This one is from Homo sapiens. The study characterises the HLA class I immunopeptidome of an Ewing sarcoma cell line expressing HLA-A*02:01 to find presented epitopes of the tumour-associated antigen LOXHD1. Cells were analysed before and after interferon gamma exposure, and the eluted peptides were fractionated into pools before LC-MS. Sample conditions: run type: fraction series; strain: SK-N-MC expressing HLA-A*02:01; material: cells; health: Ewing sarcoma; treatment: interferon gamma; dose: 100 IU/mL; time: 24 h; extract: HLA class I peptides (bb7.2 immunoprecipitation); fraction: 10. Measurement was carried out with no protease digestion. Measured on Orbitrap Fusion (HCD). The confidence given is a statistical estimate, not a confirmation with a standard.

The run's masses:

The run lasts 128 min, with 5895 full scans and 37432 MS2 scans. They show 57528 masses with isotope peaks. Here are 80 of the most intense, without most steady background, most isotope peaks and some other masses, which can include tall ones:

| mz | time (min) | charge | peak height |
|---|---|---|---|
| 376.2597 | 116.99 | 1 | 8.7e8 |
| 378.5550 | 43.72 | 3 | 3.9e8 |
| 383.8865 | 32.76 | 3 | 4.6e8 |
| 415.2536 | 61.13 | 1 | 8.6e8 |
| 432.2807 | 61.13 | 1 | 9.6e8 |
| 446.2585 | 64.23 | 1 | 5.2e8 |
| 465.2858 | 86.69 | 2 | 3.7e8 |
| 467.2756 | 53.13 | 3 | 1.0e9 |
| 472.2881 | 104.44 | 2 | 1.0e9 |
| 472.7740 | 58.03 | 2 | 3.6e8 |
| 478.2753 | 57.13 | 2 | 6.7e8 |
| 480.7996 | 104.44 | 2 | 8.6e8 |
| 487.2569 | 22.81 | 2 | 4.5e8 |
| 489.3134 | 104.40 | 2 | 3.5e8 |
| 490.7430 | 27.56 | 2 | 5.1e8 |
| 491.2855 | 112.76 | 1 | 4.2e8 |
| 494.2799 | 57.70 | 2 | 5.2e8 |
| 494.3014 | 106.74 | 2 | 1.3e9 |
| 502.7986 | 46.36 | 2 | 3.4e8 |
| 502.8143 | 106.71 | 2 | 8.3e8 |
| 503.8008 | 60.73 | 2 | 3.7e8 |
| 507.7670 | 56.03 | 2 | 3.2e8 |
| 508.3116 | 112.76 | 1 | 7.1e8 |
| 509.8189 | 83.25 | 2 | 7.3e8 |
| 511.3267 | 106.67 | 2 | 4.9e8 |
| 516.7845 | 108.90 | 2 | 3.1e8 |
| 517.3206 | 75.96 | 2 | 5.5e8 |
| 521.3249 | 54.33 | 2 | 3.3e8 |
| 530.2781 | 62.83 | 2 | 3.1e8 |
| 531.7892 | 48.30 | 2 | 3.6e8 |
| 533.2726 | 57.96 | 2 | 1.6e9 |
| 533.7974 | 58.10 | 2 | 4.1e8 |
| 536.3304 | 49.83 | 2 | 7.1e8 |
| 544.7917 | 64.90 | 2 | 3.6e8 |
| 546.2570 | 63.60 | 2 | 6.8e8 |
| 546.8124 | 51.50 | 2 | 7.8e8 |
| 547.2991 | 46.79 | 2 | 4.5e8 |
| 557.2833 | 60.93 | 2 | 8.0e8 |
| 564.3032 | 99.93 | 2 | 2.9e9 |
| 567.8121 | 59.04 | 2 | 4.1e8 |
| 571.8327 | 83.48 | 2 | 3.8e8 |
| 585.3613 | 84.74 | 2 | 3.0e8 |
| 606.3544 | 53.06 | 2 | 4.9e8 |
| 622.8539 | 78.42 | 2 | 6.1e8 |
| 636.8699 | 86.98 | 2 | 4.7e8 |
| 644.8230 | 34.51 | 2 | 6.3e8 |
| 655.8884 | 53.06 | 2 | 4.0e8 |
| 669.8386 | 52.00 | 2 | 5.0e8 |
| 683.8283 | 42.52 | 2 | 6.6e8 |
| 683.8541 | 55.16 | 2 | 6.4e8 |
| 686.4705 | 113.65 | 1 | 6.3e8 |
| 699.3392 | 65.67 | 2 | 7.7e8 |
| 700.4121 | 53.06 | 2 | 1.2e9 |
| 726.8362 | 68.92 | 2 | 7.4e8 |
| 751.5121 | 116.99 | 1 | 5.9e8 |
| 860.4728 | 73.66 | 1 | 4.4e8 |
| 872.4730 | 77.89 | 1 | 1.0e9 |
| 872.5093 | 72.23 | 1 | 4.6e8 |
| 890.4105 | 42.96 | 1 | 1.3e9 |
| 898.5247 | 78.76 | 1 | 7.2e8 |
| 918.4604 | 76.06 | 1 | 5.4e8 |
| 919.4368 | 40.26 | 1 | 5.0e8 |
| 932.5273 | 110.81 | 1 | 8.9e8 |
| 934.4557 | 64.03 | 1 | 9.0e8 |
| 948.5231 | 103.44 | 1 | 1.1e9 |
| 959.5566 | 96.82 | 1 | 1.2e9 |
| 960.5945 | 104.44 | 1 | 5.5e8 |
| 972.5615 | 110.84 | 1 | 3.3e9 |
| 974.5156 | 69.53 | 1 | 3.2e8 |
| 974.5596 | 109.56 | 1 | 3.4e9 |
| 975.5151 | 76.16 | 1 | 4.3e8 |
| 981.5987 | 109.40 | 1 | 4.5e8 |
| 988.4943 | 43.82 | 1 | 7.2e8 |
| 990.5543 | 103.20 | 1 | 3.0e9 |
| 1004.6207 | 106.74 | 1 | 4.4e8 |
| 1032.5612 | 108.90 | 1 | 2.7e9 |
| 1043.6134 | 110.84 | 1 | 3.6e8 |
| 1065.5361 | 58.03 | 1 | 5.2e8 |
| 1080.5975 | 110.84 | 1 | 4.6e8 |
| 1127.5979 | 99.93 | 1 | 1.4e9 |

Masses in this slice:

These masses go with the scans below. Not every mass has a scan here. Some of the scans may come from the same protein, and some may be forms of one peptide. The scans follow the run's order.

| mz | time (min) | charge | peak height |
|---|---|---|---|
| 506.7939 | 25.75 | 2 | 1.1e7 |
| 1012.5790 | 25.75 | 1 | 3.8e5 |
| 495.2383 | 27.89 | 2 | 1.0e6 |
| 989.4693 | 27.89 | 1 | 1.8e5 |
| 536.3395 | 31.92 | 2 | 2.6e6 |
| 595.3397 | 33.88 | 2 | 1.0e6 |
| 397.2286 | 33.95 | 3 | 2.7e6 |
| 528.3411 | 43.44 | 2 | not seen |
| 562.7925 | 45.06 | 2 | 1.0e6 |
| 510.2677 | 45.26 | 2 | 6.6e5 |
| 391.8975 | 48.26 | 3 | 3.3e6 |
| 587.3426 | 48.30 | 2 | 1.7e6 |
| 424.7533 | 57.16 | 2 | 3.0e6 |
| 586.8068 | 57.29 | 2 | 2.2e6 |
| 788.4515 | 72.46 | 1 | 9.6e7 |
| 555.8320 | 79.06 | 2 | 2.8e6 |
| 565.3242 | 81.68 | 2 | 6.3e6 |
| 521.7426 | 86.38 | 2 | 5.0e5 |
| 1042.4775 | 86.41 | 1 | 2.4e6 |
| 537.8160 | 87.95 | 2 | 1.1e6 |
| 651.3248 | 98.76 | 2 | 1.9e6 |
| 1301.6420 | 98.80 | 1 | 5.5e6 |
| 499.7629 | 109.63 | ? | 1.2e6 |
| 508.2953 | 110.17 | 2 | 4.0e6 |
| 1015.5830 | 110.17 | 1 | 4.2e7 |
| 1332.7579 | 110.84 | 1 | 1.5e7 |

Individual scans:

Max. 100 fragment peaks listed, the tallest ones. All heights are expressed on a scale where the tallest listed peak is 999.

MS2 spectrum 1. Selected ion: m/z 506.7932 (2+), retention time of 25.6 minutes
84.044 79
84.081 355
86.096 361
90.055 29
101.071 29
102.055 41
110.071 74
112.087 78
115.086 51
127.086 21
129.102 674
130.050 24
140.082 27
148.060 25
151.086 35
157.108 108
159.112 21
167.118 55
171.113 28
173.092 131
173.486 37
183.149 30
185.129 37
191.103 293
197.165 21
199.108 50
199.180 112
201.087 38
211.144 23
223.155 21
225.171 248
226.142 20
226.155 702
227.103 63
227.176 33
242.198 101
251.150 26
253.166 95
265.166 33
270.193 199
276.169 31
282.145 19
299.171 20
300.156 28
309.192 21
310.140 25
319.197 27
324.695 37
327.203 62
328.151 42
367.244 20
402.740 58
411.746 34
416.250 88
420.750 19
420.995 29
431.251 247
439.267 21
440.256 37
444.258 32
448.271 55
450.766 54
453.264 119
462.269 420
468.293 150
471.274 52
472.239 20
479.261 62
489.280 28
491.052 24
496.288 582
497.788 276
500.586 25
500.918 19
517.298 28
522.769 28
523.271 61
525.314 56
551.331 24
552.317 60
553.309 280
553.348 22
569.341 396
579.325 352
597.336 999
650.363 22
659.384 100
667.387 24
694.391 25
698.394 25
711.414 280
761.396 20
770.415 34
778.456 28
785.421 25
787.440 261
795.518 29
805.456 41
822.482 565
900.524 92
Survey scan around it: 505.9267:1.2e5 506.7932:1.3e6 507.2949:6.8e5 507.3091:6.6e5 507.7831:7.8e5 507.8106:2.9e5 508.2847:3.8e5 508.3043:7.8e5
Putative IDs:
1. RLPETPKTA [almost certain]
Fragment matches: b5 (597.34); internal PK (226.16); b4 (496.29); b7 (822.48); b8^2 (462.27); a5 (569.34); imm L/I (86.10); imm K-NH3 (84.08); b5-H2O (579.33); y2 (191.10); parent-H2O^2 (497.79); b2 (270.19); a4 (468.29); y2-H2O (173.09); b8-H2O^2 (453.26); a2 (242.20); b2-NH3 (253.17); y4 (416.25); imm E-H2O (84.04); imm R-NH3 (112.09); internal PE (227.10); internal TPK (327.20); b4-NH3 (479.26); b7-H2O^2 (402.74); internal TP (199.11); internal PET (328.15); b7-NH3 (805.46); imm E (102.06); b7^2 (411.75); internal LP-CO (183.15); y1 (90.06); internal TP-CO (171.11); y5 (517.30); y3 (319.20); internal PET-H2O (310.14); b6 (694.39); internal LP (211.14); internal TPK-H2O (309.19); b3 (367.24); b5^2 (299.17)
Further peaks fit a co-eluting peptide: ILQGRVKEA [z=2] - b2 (227.18); y6 (659.38); y7 (787.44); b7 (795.52); y8 (900.52)

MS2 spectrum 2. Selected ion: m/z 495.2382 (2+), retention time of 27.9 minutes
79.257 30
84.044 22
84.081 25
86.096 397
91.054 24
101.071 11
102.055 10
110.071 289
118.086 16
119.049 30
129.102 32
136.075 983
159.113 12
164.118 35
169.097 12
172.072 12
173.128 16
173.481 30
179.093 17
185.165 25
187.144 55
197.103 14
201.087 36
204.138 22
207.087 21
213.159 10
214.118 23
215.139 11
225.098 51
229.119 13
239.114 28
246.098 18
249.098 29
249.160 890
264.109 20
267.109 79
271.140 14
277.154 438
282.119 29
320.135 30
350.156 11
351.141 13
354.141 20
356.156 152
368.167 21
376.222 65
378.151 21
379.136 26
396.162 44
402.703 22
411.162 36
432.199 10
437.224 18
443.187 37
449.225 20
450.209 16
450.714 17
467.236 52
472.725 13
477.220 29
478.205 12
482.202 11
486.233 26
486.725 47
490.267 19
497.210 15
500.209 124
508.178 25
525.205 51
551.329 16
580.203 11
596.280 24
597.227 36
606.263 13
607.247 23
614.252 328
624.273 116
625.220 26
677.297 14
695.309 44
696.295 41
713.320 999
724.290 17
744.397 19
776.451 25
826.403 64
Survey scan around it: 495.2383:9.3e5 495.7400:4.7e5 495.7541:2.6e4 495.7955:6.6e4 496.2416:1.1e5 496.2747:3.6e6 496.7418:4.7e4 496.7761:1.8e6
Putative IDs:
1. YIVNGSHEA [almost certain]
Fragment matches: y7 (713.32); imm Y (136.08); a2 (249.16); b2 (277.15); imm L/I (86.10); y6 (614.25); imm H (110.07); y3 (356.16); y5 (500.21); internal HE (267.11); b3 (376.22); y8 (826.40); internal SH (225.10); parent-NH3^2 (486.73); y7-H2O (695.31); internal NGSH (396.16); y7-NH3 (696.30); y4 (443.19); internal GSHE (411.16); y2-H2O (201.09); y6-NH3 (597.23); internal GSH (282.12); internal HE-H2O (249.10); internal HE-CO (239.11); parent-H2O^2 (486.23); internal IV-CO (185.17); internal VN (214.12); imm E-H2O (84.04); internal SH-H2O (207.09); internal SHE (354.14); internal GSH-H2O (264.11); b4 (490.27); b8^2 (450.71); internal SH-CO (197.10); internal VNG (271.14); internal NG (172.07); y5-H2O (482.20); imm E (102.06); internal IV (213.16)

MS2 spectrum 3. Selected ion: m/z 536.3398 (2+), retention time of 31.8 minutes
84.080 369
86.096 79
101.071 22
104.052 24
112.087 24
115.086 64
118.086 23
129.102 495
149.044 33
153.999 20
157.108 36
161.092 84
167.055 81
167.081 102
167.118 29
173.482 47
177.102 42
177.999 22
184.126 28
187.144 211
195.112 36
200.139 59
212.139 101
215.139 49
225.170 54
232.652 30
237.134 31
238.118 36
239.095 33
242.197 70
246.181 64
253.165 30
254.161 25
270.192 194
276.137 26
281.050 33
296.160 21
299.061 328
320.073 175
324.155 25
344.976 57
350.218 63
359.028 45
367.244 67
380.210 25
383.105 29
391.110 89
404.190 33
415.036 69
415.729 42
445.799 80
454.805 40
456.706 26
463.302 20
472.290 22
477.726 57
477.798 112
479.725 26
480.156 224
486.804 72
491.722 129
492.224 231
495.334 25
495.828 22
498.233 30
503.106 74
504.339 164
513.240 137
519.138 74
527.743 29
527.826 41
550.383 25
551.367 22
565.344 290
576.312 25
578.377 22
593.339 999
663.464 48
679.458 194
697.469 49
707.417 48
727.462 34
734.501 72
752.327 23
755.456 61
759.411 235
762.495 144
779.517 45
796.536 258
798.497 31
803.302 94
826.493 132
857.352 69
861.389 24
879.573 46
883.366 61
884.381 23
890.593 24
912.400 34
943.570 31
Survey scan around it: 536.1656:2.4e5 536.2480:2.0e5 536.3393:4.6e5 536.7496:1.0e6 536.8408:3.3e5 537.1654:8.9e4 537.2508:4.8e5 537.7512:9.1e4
Putative IDs:
1. KM(ox)PRLIAKV [highly likely]
Fragment matches: imm K-NH3 (84.08); y7 (796.54); parent-CH4SO^2 (504.34); b7-CH4SO (762.50); b7 (826.49); b8^2 (477.80); b2-CH4SO (212.14); imm L/I (86.10); y2 (246.18); b6 (755.46); y8-CH4SO (879.57); y7-NH3 (779.52); parent-NH3^2 (527.83); a6 (727.46); a7 (798.50); y8 (943.57); b2 (276.14); imm M (104.05); b8-CH4SO (890.59); imm R-NH3 (112.09); y1 (118.09); y8^2 (472.29); b5-CH4SO (578.38)

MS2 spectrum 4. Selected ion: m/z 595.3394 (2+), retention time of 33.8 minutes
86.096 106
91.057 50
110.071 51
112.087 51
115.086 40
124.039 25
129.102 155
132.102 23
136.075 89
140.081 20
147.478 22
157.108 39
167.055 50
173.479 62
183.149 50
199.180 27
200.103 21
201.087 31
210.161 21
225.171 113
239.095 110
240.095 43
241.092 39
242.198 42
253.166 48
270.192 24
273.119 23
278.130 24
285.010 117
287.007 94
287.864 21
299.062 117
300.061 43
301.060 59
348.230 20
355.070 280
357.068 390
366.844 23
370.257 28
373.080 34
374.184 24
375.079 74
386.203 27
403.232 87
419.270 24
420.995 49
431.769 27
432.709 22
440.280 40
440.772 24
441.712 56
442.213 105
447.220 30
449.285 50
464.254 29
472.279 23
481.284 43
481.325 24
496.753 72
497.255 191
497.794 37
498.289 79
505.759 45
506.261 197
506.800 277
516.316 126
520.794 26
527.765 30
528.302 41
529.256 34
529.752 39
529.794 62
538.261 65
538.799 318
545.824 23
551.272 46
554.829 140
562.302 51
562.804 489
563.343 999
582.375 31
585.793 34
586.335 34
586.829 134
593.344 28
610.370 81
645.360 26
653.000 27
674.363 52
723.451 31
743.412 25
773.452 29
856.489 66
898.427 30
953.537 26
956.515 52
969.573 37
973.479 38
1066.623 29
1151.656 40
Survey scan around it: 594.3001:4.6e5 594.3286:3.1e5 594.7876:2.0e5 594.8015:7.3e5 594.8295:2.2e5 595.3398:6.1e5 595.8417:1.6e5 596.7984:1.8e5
Putative IDs:
1. RLM(ox)KELRDI [highly likely]
Fragment matches: parent-CH4SO^2 (563.34); parent-NH3^2 (586.83); y4 (516.32); imm L/I (86.10); y3 (403.23); b5-CH4SO (610.37); y7-CH4SO (856.49); b8^2 (529.79); b5 (674.36); imm R-NH3 (112.09); b2-NH3 (253.17); a2 (242.20); b4-NH3 (528.30); y8-CH4SO (969.57); parent-H2O^2 (586.34); b6-CH4SO (723.45); y6 (773.45); y3-NH3 (386.20); b8-H2O^2 (520.79); y5 (645.36); b2 (270.19); b4-CH4SO (481.33); b7^2 (472.28); y1 (132.10)

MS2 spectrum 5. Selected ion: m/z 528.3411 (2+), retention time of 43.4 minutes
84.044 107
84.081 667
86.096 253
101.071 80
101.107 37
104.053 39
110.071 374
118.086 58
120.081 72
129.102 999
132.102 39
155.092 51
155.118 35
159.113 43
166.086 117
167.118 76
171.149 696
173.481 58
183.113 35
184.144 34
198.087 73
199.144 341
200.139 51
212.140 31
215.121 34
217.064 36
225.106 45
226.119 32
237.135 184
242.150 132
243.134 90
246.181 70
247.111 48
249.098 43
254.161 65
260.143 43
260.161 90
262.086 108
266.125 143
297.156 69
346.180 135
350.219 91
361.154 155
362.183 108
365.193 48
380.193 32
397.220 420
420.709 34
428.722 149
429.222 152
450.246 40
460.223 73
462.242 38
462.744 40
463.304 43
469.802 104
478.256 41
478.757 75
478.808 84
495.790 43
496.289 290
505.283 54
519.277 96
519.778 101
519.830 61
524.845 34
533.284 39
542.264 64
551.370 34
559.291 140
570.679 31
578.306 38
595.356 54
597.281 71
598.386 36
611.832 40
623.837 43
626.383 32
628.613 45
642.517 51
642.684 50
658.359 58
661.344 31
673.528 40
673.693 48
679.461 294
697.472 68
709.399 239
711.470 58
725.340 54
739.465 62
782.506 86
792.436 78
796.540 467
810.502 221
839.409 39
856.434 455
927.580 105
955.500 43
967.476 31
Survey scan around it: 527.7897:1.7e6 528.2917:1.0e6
Relative to scan 3, this peptide measures about 16.00 Da lighter. Shared peaks include that scan's y1, y2 and y7. Moved by the same mass, divided by the ion's charge: scan 3's b2 to 260.14, b6 to 739.47, b7 to 810.50, b8^2 to 469.80, y8 to 927.58.
Putative IDs:
1. KMPRLIAKV [highly likely]
Fragment matches: imm K-NH3 (84.08); y7 (796.54); imm L/I (86.10); b7 (810.50); y8 (927.58); b8^2 (469.80); a7 (782.51); y2 (246.18); b6 (739.47); parent-NH3^2 (519.83); a6 (711.47); y1 (118.09); b2 (260.14); imm M (104.05); a1 (101.11); a5 (598.39); b5 (626.38)
Further peaks fit a co-eluting peptide: VVM(ox)NVVHQL [z=2] - y1 (132.10); b2 (199.14); y2 (260.16); b3 (346.18); y3 (397.22); b4 (460.22); y4 (496.29); b5 (559.29); y5 (595.36); b6 (658.36); y6 (709.40); y7 (856.43); y8 (955.50)

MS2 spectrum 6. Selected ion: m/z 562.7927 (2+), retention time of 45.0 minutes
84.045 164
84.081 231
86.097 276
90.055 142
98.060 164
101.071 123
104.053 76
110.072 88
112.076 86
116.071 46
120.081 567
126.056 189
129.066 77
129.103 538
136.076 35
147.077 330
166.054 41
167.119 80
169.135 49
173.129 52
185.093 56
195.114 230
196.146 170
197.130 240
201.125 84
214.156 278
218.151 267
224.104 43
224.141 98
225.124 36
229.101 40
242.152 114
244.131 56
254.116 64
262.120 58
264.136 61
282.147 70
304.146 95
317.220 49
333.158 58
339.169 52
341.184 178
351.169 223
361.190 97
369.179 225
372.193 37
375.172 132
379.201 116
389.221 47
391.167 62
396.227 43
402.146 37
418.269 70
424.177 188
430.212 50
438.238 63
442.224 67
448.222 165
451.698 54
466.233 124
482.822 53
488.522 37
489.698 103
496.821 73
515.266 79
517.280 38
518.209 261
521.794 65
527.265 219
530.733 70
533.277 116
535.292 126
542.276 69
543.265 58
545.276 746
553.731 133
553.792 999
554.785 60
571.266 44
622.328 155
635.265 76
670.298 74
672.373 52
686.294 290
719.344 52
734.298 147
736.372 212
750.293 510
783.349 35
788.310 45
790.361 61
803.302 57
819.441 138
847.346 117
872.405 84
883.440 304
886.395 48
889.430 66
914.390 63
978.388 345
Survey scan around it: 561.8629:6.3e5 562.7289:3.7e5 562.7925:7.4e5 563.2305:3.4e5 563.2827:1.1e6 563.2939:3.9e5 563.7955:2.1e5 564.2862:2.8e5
Putative IDs:
1. QLFNGM(ox)TVKA [almost certain]
Fragment matches: parent-H2O^2 (553.79); imm F (120.08); y8 (883.44); a2 (214.16); imm L/I (86.10); y2 (218.15); imm K-NH3 (84.08); y7 (736.37); imm Q-NH3 (84.05); y6 (622.33); y1 (90.06); y8-CH4SO (819.44); a1 (101.07); b2 (242.15); b2-H2O (224.14); y2-NH3 (201.13); imm M (104.05); y4 (418.27); b5-H2O (542.28); y8^2 (442.22); b8-H2O (889.43); b7-H2O (790.36); b5-NH3 (543.27); y7-CH4SO (672.37); y7-NH3 (719.34); y3 (317.22); b3 (389.22); b3-NH3 (372.19); b2-NH3 (225.12)

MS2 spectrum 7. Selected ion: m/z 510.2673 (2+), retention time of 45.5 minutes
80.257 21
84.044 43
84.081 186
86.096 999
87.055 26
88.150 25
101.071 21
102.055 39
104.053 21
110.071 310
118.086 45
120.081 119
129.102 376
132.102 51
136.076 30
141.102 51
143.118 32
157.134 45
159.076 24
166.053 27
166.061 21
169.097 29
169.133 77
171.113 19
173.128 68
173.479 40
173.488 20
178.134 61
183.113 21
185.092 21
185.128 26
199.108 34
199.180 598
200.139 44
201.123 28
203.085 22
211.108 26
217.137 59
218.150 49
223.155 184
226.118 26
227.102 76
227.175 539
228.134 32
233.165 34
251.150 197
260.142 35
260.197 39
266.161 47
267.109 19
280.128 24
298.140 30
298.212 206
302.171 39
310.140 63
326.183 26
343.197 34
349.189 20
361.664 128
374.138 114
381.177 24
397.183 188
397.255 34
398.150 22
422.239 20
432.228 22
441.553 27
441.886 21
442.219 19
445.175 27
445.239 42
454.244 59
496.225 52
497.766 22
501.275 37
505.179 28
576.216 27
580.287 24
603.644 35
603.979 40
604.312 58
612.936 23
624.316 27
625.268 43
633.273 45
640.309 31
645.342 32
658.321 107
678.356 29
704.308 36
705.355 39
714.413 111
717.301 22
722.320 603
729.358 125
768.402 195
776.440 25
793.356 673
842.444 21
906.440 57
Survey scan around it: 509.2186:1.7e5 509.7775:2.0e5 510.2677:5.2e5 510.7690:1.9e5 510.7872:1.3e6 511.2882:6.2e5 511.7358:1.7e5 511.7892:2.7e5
Putative IDs:
1. LLAPEM(ox)MKA [highly likely]
2. LLAPEMM(ox)KA [less likely]
Too few site-determining ions to place the modification firmly.
Fragment matches (best match): imm L/I (86.10); y7 (793.36); y6 (722.32); a2 (199.18); b2 (227.18); b3 (298.21); y7^2 (397.18); imm K-NH3 (84.08); y6^2 (361.66); y7-CH4SO (729.36); internal PEM(ox) (374.14); y6-CH4SO (658.32); internal PE (227.10); y8 (906.44); y4 (496.23); internal AP-CO (141.10); y2 (218.15); internal LA-CO (157.13); internal PEM(ox)MK (633.27); y2-H2O (200.14); imm E-H2O (84.04); y5 (625.27); imm E (102.06); y6-H2O (704.31); internal MK (260.14); internal PE-CO (199.11); internal APE (298.14); internal AP (169.10); y2-NH3 (201.12); internal PEM(ox)M (505.18); internal APEM(ox) (445.18); internal LA (185.13); internal APE-H2O (280.13); y4-CH4SO (432.23); y8-CH4SO (842.44); imm M (104.05); y3 (349.19)

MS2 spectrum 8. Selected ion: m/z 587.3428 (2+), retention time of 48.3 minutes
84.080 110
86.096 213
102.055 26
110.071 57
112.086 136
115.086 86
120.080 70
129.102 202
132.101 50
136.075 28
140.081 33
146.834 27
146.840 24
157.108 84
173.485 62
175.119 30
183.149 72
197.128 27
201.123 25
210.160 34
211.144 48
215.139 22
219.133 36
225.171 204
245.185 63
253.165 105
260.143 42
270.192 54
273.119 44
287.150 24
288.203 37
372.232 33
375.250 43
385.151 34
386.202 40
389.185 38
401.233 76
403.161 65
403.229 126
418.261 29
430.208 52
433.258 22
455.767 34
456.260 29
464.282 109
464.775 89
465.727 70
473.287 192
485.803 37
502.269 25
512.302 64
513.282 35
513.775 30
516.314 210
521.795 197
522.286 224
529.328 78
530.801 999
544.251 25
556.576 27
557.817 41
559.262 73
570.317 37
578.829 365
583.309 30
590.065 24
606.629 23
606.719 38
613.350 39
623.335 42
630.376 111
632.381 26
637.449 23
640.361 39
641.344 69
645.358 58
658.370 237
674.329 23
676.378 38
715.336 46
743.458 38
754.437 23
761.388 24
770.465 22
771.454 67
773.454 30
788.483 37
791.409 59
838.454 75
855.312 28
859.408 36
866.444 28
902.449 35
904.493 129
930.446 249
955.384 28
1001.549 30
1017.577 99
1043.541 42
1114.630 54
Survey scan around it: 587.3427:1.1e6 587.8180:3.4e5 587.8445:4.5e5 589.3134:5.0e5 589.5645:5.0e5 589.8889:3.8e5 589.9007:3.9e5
Relative to scan 4, this peptide measures about 15.99 Da lighter. The peaks in common include scan 4's b2, y1, y3, y4, y5 and y6. Moved by the same mass, divided by the ion's charge: that scan's b5 to 658.37, b7^2 to 464.28, b8^2 to 521.80.
Putative IDs:
1. RLMKELRDI [almost certain]
Fragment matches: parent-NH3^2 (578.83); b5 (658.37); imm L/I (86.10); y4 (516.31); b8^2 (521.80); imm R-NH3 (112.09); y7 (904.49); y3 (403.23); a5 (630.38); imm K-NH3 (84.08); b7^2 (464.28); b2-NH3 (253.17); y8 (1017.58); b4 (529.33); b3 (401.23); b5-NH3 (641.34); b6 (771.45); b4-NH3 (512.30); y5 (645.36); b2 (270.19); y1 (132.10); y3-NH3 (386.20); b5-H2O (640.36); a6 (743.46); internal MKE (389.19); b8-NH3^2 (513.28); b7-NH3^2 (455.77); y6 (773.45); imm E (102.06); internal LMKE (502.27)

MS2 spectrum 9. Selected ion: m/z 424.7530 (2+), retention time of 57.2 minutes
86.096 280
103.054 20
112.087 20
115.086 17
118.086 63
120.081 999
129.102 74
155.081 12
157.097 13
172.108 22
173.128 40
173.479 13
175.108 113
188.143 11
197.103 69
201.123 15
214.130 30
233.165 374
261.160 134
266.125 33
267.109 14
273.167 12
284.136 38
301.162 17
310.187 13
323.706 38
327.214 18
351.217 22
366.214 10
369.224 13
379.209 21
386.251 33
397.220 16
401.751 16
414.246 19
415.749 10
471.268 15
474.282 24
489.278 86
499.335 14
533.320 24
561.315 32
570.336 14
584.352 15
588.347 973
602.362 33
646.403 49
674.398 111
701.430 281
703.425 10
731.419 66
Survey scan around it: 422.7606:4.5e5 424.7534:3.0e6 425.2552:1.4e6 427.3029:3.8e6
Putative IDs:
1. FLGRSIGV [almost certain]
Fragment matches: imm F (120.08); y6 (588.35); a2 (233.17); y7 (701.43); imm L/I (86.10); b2 (261.16); y2 (175.11); b6 (674.40); b7 (731.42); y1 (118.09); a6 (646.40); internal SI-CO (173.13); b5 (561.32); internal GR (214.13); b4 (474.28); a5 (533.32); y7^2 (351.22); imm R-NH3 (112.09); internal LGRS (414.25); internal LGR (327.21); internal GRS (301.16); internal SI (201.12); y6-H2O (570.34); y2-H2O (157.10); parent-H2O^2 (415.75); b7^2 (366.21); a7 (703.43)

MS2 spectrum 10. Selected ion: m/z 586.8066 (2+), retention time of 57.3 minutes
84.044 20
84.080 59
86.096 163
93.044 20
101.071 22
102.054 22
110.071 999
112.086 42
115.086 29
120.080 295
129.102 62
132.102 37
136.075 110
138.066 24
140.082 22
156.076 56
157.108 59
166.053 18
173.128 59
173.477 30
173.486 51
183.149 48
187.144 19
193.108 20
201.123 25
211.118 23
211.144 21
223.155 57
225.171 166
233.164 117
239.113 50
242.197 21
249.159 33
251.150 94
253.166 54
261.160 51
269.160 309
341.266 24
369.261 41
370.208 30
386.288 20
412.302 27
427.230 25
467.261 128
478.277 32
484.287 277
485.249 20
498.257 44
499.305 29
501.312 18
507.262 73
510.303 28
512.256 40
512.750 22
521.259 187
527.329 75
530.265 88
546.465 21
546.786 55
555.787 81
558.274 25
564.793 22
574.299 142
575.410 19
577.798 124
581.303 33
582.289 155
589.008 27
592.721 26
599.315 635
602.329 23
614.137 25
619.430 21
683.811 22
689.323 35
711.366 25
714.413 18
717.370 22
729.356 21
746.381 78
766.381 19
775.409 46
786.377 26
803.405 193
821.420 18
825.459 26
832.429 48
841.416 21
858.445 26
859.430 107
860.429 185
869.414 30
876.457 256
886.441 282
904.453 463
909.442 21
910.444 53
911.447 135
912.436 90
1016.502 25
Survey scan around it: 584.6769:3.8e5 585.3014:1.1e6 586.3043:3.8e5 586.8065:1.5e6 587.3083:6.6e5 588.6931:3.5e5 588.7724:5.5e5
Putative IDs:
1. RIVDDFGTHL [almost certain]
Fragment matches: imm H (110.07); b5 (599.32); b8 (904.45); y2 (269.16); imm F (120.08); b8-H2O (886.44); b4 (484.29); a8 (876.46); b7 (803.41); b9^2 (521.26); imm L/I (86.10); b5-NH3 (582.29); y5 (574.30); b4-NH3 (467.26); parent-H2O^2 (577.80); y2-H2O (251.15); b6 (746.38); b2-NH3 (253.17); internal TH (239.11); a7 (775.41); imm R-NH3 (112.09); b3 (369.26); b9-H2O^2 (512.26); y1 (132.10); y6 (689.32); b5-H2O (581.30); y3 (370.21); b7-NH3 (786.38); y4 (427.23); y9 (1016.50); a3 (341.27); internal TH-CO (211.12); b9-NH3^2 (512.75); b6-NH3 (729.36); a2 (242.20)

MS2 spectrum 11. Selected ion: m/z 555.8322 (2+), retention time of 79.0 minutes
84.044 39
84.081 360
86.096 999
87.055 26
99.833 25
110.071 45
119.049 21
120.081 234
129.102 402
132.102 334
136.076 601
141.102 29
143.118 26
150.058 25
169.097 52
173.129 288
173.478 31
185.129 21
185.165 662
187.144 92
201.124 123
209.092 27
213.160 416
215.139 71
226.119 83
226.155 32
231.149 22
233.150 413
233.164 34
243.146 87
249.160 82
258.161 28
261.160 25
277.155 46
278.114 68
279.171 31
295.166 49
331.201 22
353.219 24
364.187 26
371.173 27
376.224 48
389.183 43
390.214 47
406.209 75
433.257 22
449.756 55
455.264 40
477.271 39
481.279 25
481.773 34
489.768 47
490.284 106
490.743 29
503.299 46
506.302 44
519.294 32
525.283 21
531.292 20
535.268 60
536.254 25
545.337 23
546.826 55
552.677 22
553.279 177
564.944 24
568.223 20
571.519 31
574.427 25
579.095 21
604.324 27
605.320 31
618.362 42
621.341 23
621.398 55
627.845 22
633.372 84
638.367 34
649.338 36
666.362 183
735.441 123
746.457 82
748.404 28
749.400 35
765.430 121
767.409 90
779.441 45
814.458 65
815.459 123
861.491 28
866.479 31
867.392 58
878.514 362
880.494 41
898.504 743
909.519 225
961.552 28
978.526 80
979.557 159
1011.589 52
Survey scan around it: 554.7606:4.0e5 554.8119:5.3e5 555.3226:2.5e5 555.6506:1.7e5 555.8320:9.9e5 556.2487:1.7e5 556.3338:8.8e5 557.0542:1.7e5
Putative IDs:
1. VLYNKFITL [almost certain]
Fragment matches: imm L/I (86.10); y7 (898.50); a2 (185.17); imm Y (136.08); b2 (213.16); y2 (233.15); b7 (878.51); imm K-NH3 (84.08); y1 (132.10); imm F (120.08); internal YNKF (553.28); b8 (979.56); y6 (735.44); b6 (765.43); b8^2 (490.28); internal NK (243.15); internal LY-CO (249.16); internal YNK (406.21); y2-H2O (215.14); internal YN (278.11); y5 (621.40); y7^2 (449.76); parent-H2O^2 (546.83); y8 (1011.59); b3 (376.22); internal NKF (390.21); internal LY (277.16); internal NKFI (503.30); y8^2 (506.30); b5 (618.36); y7-H2O (880.49); b8-NH3^2 (481.77); internal FI-CO (233.16); internal LYNK (519.29); b8-H2O (961.55); b7-NH3 (861.49); b6-NH3 (748.40); imm N (87.06); internal FI (261.16); b8-H2O^2 (481.28)

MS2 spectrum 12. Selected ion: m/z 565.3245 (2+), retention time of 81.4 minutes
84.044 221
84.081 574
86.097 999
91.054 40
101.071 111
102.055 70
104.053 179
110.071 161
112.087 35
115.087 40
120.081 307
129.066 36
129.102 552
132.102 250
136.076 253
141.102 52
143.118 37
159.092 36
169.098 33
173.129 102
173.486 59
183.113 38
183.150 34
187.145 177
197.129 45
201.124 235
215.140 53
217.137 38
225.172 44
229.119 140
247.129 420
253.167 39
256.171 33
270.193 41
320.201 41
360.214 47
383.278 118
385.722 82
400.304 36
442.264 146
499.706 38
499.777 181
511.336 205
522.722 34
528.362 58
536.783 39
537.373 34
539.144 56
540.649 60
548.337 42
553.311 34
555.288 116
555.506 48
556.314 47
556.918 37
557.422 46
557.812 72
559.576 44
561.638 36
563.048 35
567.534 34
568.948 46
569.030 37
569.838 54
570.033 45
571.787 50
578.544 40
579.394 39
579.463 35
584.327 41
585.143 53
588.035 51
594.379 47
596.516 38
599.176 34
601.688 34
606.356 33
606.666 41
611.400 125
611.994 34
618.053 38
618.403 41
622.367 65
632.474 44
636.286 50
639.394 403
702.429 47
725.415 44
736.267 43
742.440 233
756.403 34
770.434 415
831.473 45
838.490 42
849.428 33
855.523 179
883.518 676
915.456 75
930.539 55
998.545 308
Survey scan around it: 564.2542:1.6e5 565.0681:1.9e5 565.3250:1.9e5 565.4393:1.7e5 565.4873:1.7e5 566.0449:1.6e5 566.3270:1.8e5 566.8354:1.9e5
Putative IDs:
1. RLLQQMIDI [almost certain]
Fragment matches: imm L/I (86.10); b7 (883.52); y2 (247.13); b6 (770.43); b5 (639.39); b8 (998.55); y1 (132.10); a6 (742.44); imm Q-NH3 (84.04); b4 (511.34); b8^2 (499.78); a7 (855.52); imm M (104.05); b7^2 (442.26); y2-H2O (229.12); a5 (611.40); b3 (383.28); imm Q (101.07); b6^2 (385.72); b5-NH3 (622.37); parent-H2O^2 (556.31); y3 (360.21); b5^2 (320.20); b2 (270.19); b2-NH3 (253.17); imm R-NH3 (112.09); b4^2 (256.17)

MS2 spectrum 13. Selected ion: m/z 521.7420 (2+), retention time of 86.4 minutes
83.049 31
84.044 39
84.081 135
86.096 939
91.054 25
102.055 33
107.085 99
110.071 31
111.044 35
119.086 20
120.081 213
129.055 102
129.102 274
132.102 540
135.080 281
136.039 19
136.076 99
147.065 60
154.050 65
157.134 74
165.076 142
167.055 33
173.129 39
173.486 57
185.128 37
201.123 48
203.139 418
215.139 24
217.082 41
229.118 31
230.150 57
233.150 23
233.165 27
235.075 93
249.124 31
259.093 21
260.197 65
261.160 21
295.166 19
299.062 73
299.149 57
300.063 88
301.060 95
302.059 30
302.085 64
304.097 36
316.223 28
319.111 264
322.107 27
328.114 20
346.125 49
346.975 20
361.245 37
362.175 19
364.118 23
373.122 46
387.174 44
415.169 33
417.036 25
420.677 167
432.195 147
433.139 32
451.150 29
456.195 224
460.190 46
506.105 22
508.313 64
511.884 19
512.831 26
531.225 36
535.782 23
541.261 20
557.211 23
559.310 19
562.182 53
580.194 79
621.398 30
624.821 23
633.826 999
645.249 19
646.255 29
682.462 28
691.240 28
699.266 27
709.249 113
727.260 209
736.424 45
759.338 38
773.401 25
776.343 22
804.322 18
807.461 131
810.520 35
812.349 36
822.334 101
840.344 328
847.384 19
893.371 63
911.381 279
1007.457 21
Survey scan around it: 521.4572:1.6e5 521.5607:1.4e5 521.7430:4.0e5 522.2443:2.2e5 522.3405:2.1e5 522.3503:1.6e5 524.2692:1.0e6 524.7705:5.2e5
Putative IDs:
1. SM(ox)SEEFLAL [almost certain]
Fragment matches: imm L/I (86.10); y1 (132.10); y2 (203.14); b7 (840.34); b8 (911.38); imm F (120.08); b6 (727.26); b6-H2O (709.25); b7-H2O (822.33); b2 (235.08); b5 (580.19); b8-H2O (893.37); b5-H2O (562.18); internal SEE (346.13); imm E-H2O (84.04); y2-H2O (185.13); b3-H2O (304.10); a7 (812.35); imm E (102.06); b4-H2O (433.14); b4 (451.15); y3 (316.22); b3 (322.11); a6 (699.27); internal M(ox)SE (364.12); b7-CH4SO (776.34); internal SEE-H2O (328.11); b8-CH4SO (847.38)

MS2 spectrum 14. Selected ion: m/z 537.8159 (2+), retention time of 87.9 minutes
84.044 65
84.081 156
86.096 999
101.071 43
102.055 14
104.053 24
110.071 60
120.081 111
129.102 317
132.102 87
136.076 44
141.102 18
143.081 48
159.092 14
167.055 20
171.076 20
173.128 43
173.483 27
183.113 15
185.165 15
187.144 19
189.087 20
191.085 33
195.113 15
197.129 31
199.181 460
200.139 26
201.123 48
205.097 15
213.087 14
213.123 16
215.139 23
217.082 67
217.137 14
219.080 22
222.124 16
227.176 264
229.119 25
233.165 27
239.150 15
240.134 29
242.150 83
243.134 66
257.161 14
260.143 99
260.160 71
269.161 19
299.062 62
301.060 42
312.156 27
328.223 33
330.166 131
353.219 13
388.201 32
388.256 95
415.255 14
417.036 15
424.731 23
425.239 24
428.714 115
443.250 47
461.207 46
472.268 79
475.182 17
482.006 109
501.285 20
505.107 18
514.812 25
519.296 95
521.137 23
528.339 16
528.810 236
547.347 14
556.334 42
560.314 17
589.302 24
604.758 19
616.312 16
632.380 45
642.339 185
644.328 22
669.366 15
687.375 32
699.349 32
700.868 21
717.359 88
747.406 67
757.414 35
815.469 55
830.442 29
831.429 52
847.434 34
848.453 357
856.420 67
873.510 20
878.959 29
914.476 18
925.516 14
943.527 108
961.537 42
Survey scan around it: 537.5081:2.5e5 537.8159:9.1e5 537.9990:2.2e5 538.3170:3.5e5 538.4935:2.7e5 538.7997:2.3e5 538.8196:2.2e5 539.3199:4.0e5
Putative IDs:
1. LLTDIMKQL [almost certain]
Fragment matches: imm L/I (86.10); a2 (199.18); y7 (848.45); b2 (227.18); parent-H2O^2 (528.81); imm K-NH3 (84.08); internal LTD (330.17); b8 (943.53); internal MK (260.14); y4 (519.30); y3 (388.26); y1 (132.10); y2-H2O (242.15); b8^2 (472.27); y2 (260.16); y6 (747.41); internal TD (217.08); y2-NH3 (243.13); imm Q-NH3 (84.04); b7 (815.47); y7-NH3 (831.43); internal DI-CO (201.12); b4 (443.25); internal TDIM (461.21); y5 (632.38); imm Q (101.07); y8 (961.54); b5 (556.33); b3 (328.22); internal MKQ (388.20); b6 (687.38); internal LT-H2O (197.13); y7-H2O (830.44); internal LTD-H2O (312.16); internal DI (229.12); b4-H2O (425.24); imm M (104.05); y7^2 (424.73); internal LT (215.14); y4-H2O (501.29); internal TD-CO (189.09); internal LT-CO (187.14); a5 (528.34); b6-H2O (669.37); b8-H2O (925.52); internal KQ (257.16); a4 (415.26)

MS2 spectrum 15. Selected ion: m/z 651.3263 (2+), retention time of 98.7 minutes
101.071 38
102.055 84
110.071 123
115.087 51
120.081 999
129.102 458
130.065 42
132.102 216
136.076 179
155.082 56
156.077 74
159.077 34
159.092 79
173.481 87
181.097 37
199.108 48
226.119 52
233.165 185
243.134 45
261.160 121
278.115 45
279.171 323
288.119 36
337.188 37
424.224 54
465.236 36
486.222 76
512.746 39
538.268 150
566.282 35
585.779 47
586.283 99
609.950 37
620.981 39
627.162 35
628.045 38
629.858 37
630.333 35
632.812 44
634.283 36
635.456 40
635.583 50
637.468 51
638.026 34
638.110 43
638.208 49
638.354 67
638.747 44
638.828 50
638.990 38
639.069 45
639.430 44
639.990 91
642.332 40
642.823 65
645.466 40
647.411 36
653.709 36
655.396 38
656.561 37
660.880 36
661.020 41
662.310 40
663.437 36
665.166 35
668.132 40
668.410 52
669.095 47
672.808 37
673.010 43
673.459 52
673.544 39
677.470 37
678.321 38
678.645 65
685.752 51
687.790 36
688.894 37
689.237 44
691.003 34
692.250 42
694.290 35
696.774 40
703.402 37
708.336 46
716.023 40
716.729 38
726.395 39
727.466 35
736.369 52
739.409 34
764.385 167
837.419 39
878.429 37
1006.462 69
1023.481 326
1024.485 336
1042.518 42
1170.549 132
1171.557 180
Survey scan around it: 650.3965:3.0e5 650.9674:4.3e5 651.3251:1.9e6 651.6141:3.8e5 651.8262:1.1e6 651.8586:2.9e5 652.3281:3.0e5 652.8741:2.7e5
Putative IDs:
1. FIYNPTTGEFL [almost certain]
Fragment matches: imm F (120.08); b9 M+1 (1024.49); b9 (1023.48); y2 (279.17); y1 (132.10); a2 (233.17); b10 M+1 (1171.56); imm Y (136.08); y7 (764.39); b4 (538.27); b10 (1170.55); b2 (261.16); imm E (102.06); internal PTTGE (486.22); b9-NH3 (1006.46); b3 (424.22); b6 (736.37); internal PT (199.11); internal YN (278.12); b7 (837.42); y8 (878.43); internal PT-H2O (181.10); internal TGE (288.12); y4 (465.24); y5 (566.28); internal TG (159.08)

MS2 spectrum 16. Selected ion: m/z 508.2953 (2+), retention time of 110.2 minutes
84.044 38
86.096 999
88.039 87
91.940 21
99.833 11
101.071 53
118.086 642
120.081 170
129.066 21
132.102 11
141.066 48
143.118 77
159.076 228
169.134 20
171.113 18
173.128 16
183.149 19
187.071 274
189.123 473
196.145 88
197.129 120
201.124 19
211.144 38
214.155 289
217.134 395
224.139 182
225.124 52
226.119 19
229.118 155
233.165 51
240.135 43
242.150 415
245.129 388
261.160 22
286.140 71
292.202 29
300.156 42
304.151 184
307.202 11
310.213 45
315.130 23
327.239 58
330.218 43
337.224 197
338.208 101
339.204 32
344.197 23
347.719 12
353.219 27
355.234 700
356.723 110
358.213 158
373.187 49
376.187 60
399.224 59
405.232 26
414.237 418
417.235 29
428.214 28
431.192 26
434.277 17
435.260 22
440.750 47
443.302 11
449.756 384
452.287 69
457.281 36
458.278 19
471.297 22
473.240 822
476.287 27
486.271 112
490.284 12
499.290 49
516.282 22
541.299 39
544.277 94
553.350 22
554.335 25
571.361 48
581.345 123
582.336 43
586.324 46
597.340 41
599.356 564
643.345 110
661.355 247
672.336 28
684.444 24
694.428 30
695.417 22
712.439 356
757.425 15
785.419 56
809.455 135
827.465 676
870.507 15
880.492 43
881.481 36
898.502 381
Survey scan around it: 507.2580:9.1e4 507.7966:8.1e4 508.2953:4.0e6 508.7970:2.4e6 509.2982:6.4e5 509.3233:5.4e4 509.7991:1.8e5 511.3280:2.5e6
Putative IDs:
1. QLIPFIDAV [almost certain]
Fragment matches: imm L/I (86.10); internal PFID (473.24); b3 (355.23); b7 (827.47); y1 (118.09); b5 (599.36); y2 (189.12); b2 (242.15); internal PF-CO (217.13); internal PF (245.13); b8 (898.50); b6 (712.44); a2 (214.16); internal DA (187.07); y6 (661.36); internal DA-CO (159.08); b3-H2O (337.22); y3 (304.15); b2-H2O (224.14); imm F (120.08); internal IPF (358.21); internal ID (229.12); b7-H2O (809.46); b5-H2O (581.35); y6-H2O (643.35); b3-NH3 (338.21); internal PFIDA (544.28); imm D (88.04); y3-H2O (286.14); b4 (452.29); internal FID (376.19); y4-H2O (399.22); a3 (327.24); a1 (101.07); b2-NH3 (225.12); internal FI-CO (233.17); parent-H2O^2 (499.29); a5 (571.36); b8-H2O (880.49); internal IDA (300.16); imm Q-NH3 (84.04); internal IP (211.14); b8-NH3 (881.48); b6-H2O (694.43); y4 (417.24); a6 (684.44); b4-NH3 (435.26); internal LIPF (471.30); internal FI (261.16); b6-NH3 (695.42); internal IP-CO (183.15); internal ID-CO (201.12); y2-H2O (171.11); b4-H2O (434.28); a8 (870.51)

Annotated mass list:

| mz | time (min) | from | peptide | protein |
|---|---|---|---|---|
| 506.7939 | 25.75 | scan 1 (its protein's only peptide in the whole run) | RLPETPKTA | NMT1 (rests on one peptide) |
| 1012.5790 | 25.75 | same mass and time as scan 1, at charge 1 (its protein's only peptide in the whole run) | RLPETPKTA | NMT1 (rests on one peptide) |
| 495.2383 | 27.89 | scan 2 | YIVNGSHEA | EIF5 |
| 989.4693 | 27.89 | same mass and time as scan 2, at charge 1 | YIVNGSHEA | EIF5 |
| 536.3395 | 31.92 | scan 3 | KM(ox)PRLIAKV | EIF5 |
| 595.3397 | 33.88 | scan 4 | RLM(ox)KELRDI | UBE2Q1 (or a close relative) |
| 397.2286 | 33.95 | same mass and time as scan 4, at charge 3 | RLM(ox)KELRDI | UBE2Q1 (or a close relative) |
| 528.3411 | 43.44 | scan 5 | KMPRLIAKV | EIF5 |
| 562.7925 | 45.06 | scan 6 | QLFNGM(ox)TVKA | LTN1 |
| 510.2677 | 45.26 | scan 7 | LLAPEM(ox)MKA (site uncertain) | SNX13 |
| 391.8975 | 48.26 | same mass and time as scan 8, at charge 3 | RLMKELRDI | UBE2Q1 (or a close relative) |
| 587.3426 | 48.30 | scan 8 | RLMKELRDI | UBE2Q1 (or a close relative) |
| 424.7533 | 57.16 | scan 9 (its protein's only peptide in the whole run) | FLGRSIGV | FSTL3 (rests on one peptide) |
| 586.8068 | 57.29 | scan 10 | RIVDDFGTHL | SNX13 |
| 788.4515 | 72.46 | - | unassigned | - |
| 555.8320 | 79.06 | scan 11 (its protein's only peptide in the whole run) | VLYNKFITL | STAMBPL1 (rests on one peptide) |
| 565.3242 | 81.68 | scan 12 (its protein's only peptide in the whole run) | RLLQQMIDI | SPATA13 (or a close relative) (rests on one peptide) |
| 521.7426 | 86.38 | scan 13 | SM(ox)SEEFLAL | KLHL18 |
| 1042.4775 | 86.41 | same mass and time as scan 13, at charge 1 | SM(ox)SEEFLAL | KLHL18 |
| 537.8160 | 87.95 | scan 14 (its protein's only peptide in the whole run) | LLTDIMKQL | ZFYVE26 (rests on one peptide) |
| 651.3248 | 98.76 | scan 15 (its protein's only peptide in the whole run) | FIYNPTTGEFL | ATP1B3 (rests on one peptide) |
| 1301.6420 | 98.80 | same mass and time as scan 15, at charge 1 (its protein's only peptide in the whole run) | FIYNPTTGEFL | ATP1B3 (rests on one peptide) |
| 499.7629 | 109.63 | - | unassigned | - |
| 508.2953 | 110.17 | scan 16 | QLIPFIDAV | LTN1 |
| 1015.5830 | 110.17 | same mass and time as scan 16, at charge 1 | QLIPFIDAV | LTN1 |
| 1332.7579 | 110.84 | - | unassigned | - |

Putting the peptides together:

- Scans 2, 3 and 5: 2 peptides of Eukaryotic translation initiation factor 5 (EIF5, P55010). These scans cover residues 17-25 and 74-82 of its 431 residues.
- Scans 6 and 16: 2 peptides of E3 ubiquitin-protein ligase listerin (LTN1, O94822). These scans cover residues 437-445 and 1619-1628 of its 1766 residues.
- Scans 7 and 10: 2 peptides of Sorting nexin-13 (SNX13, Q9Y5W8). These scans cover residues 160-169 and 664-672 of its 968 residues.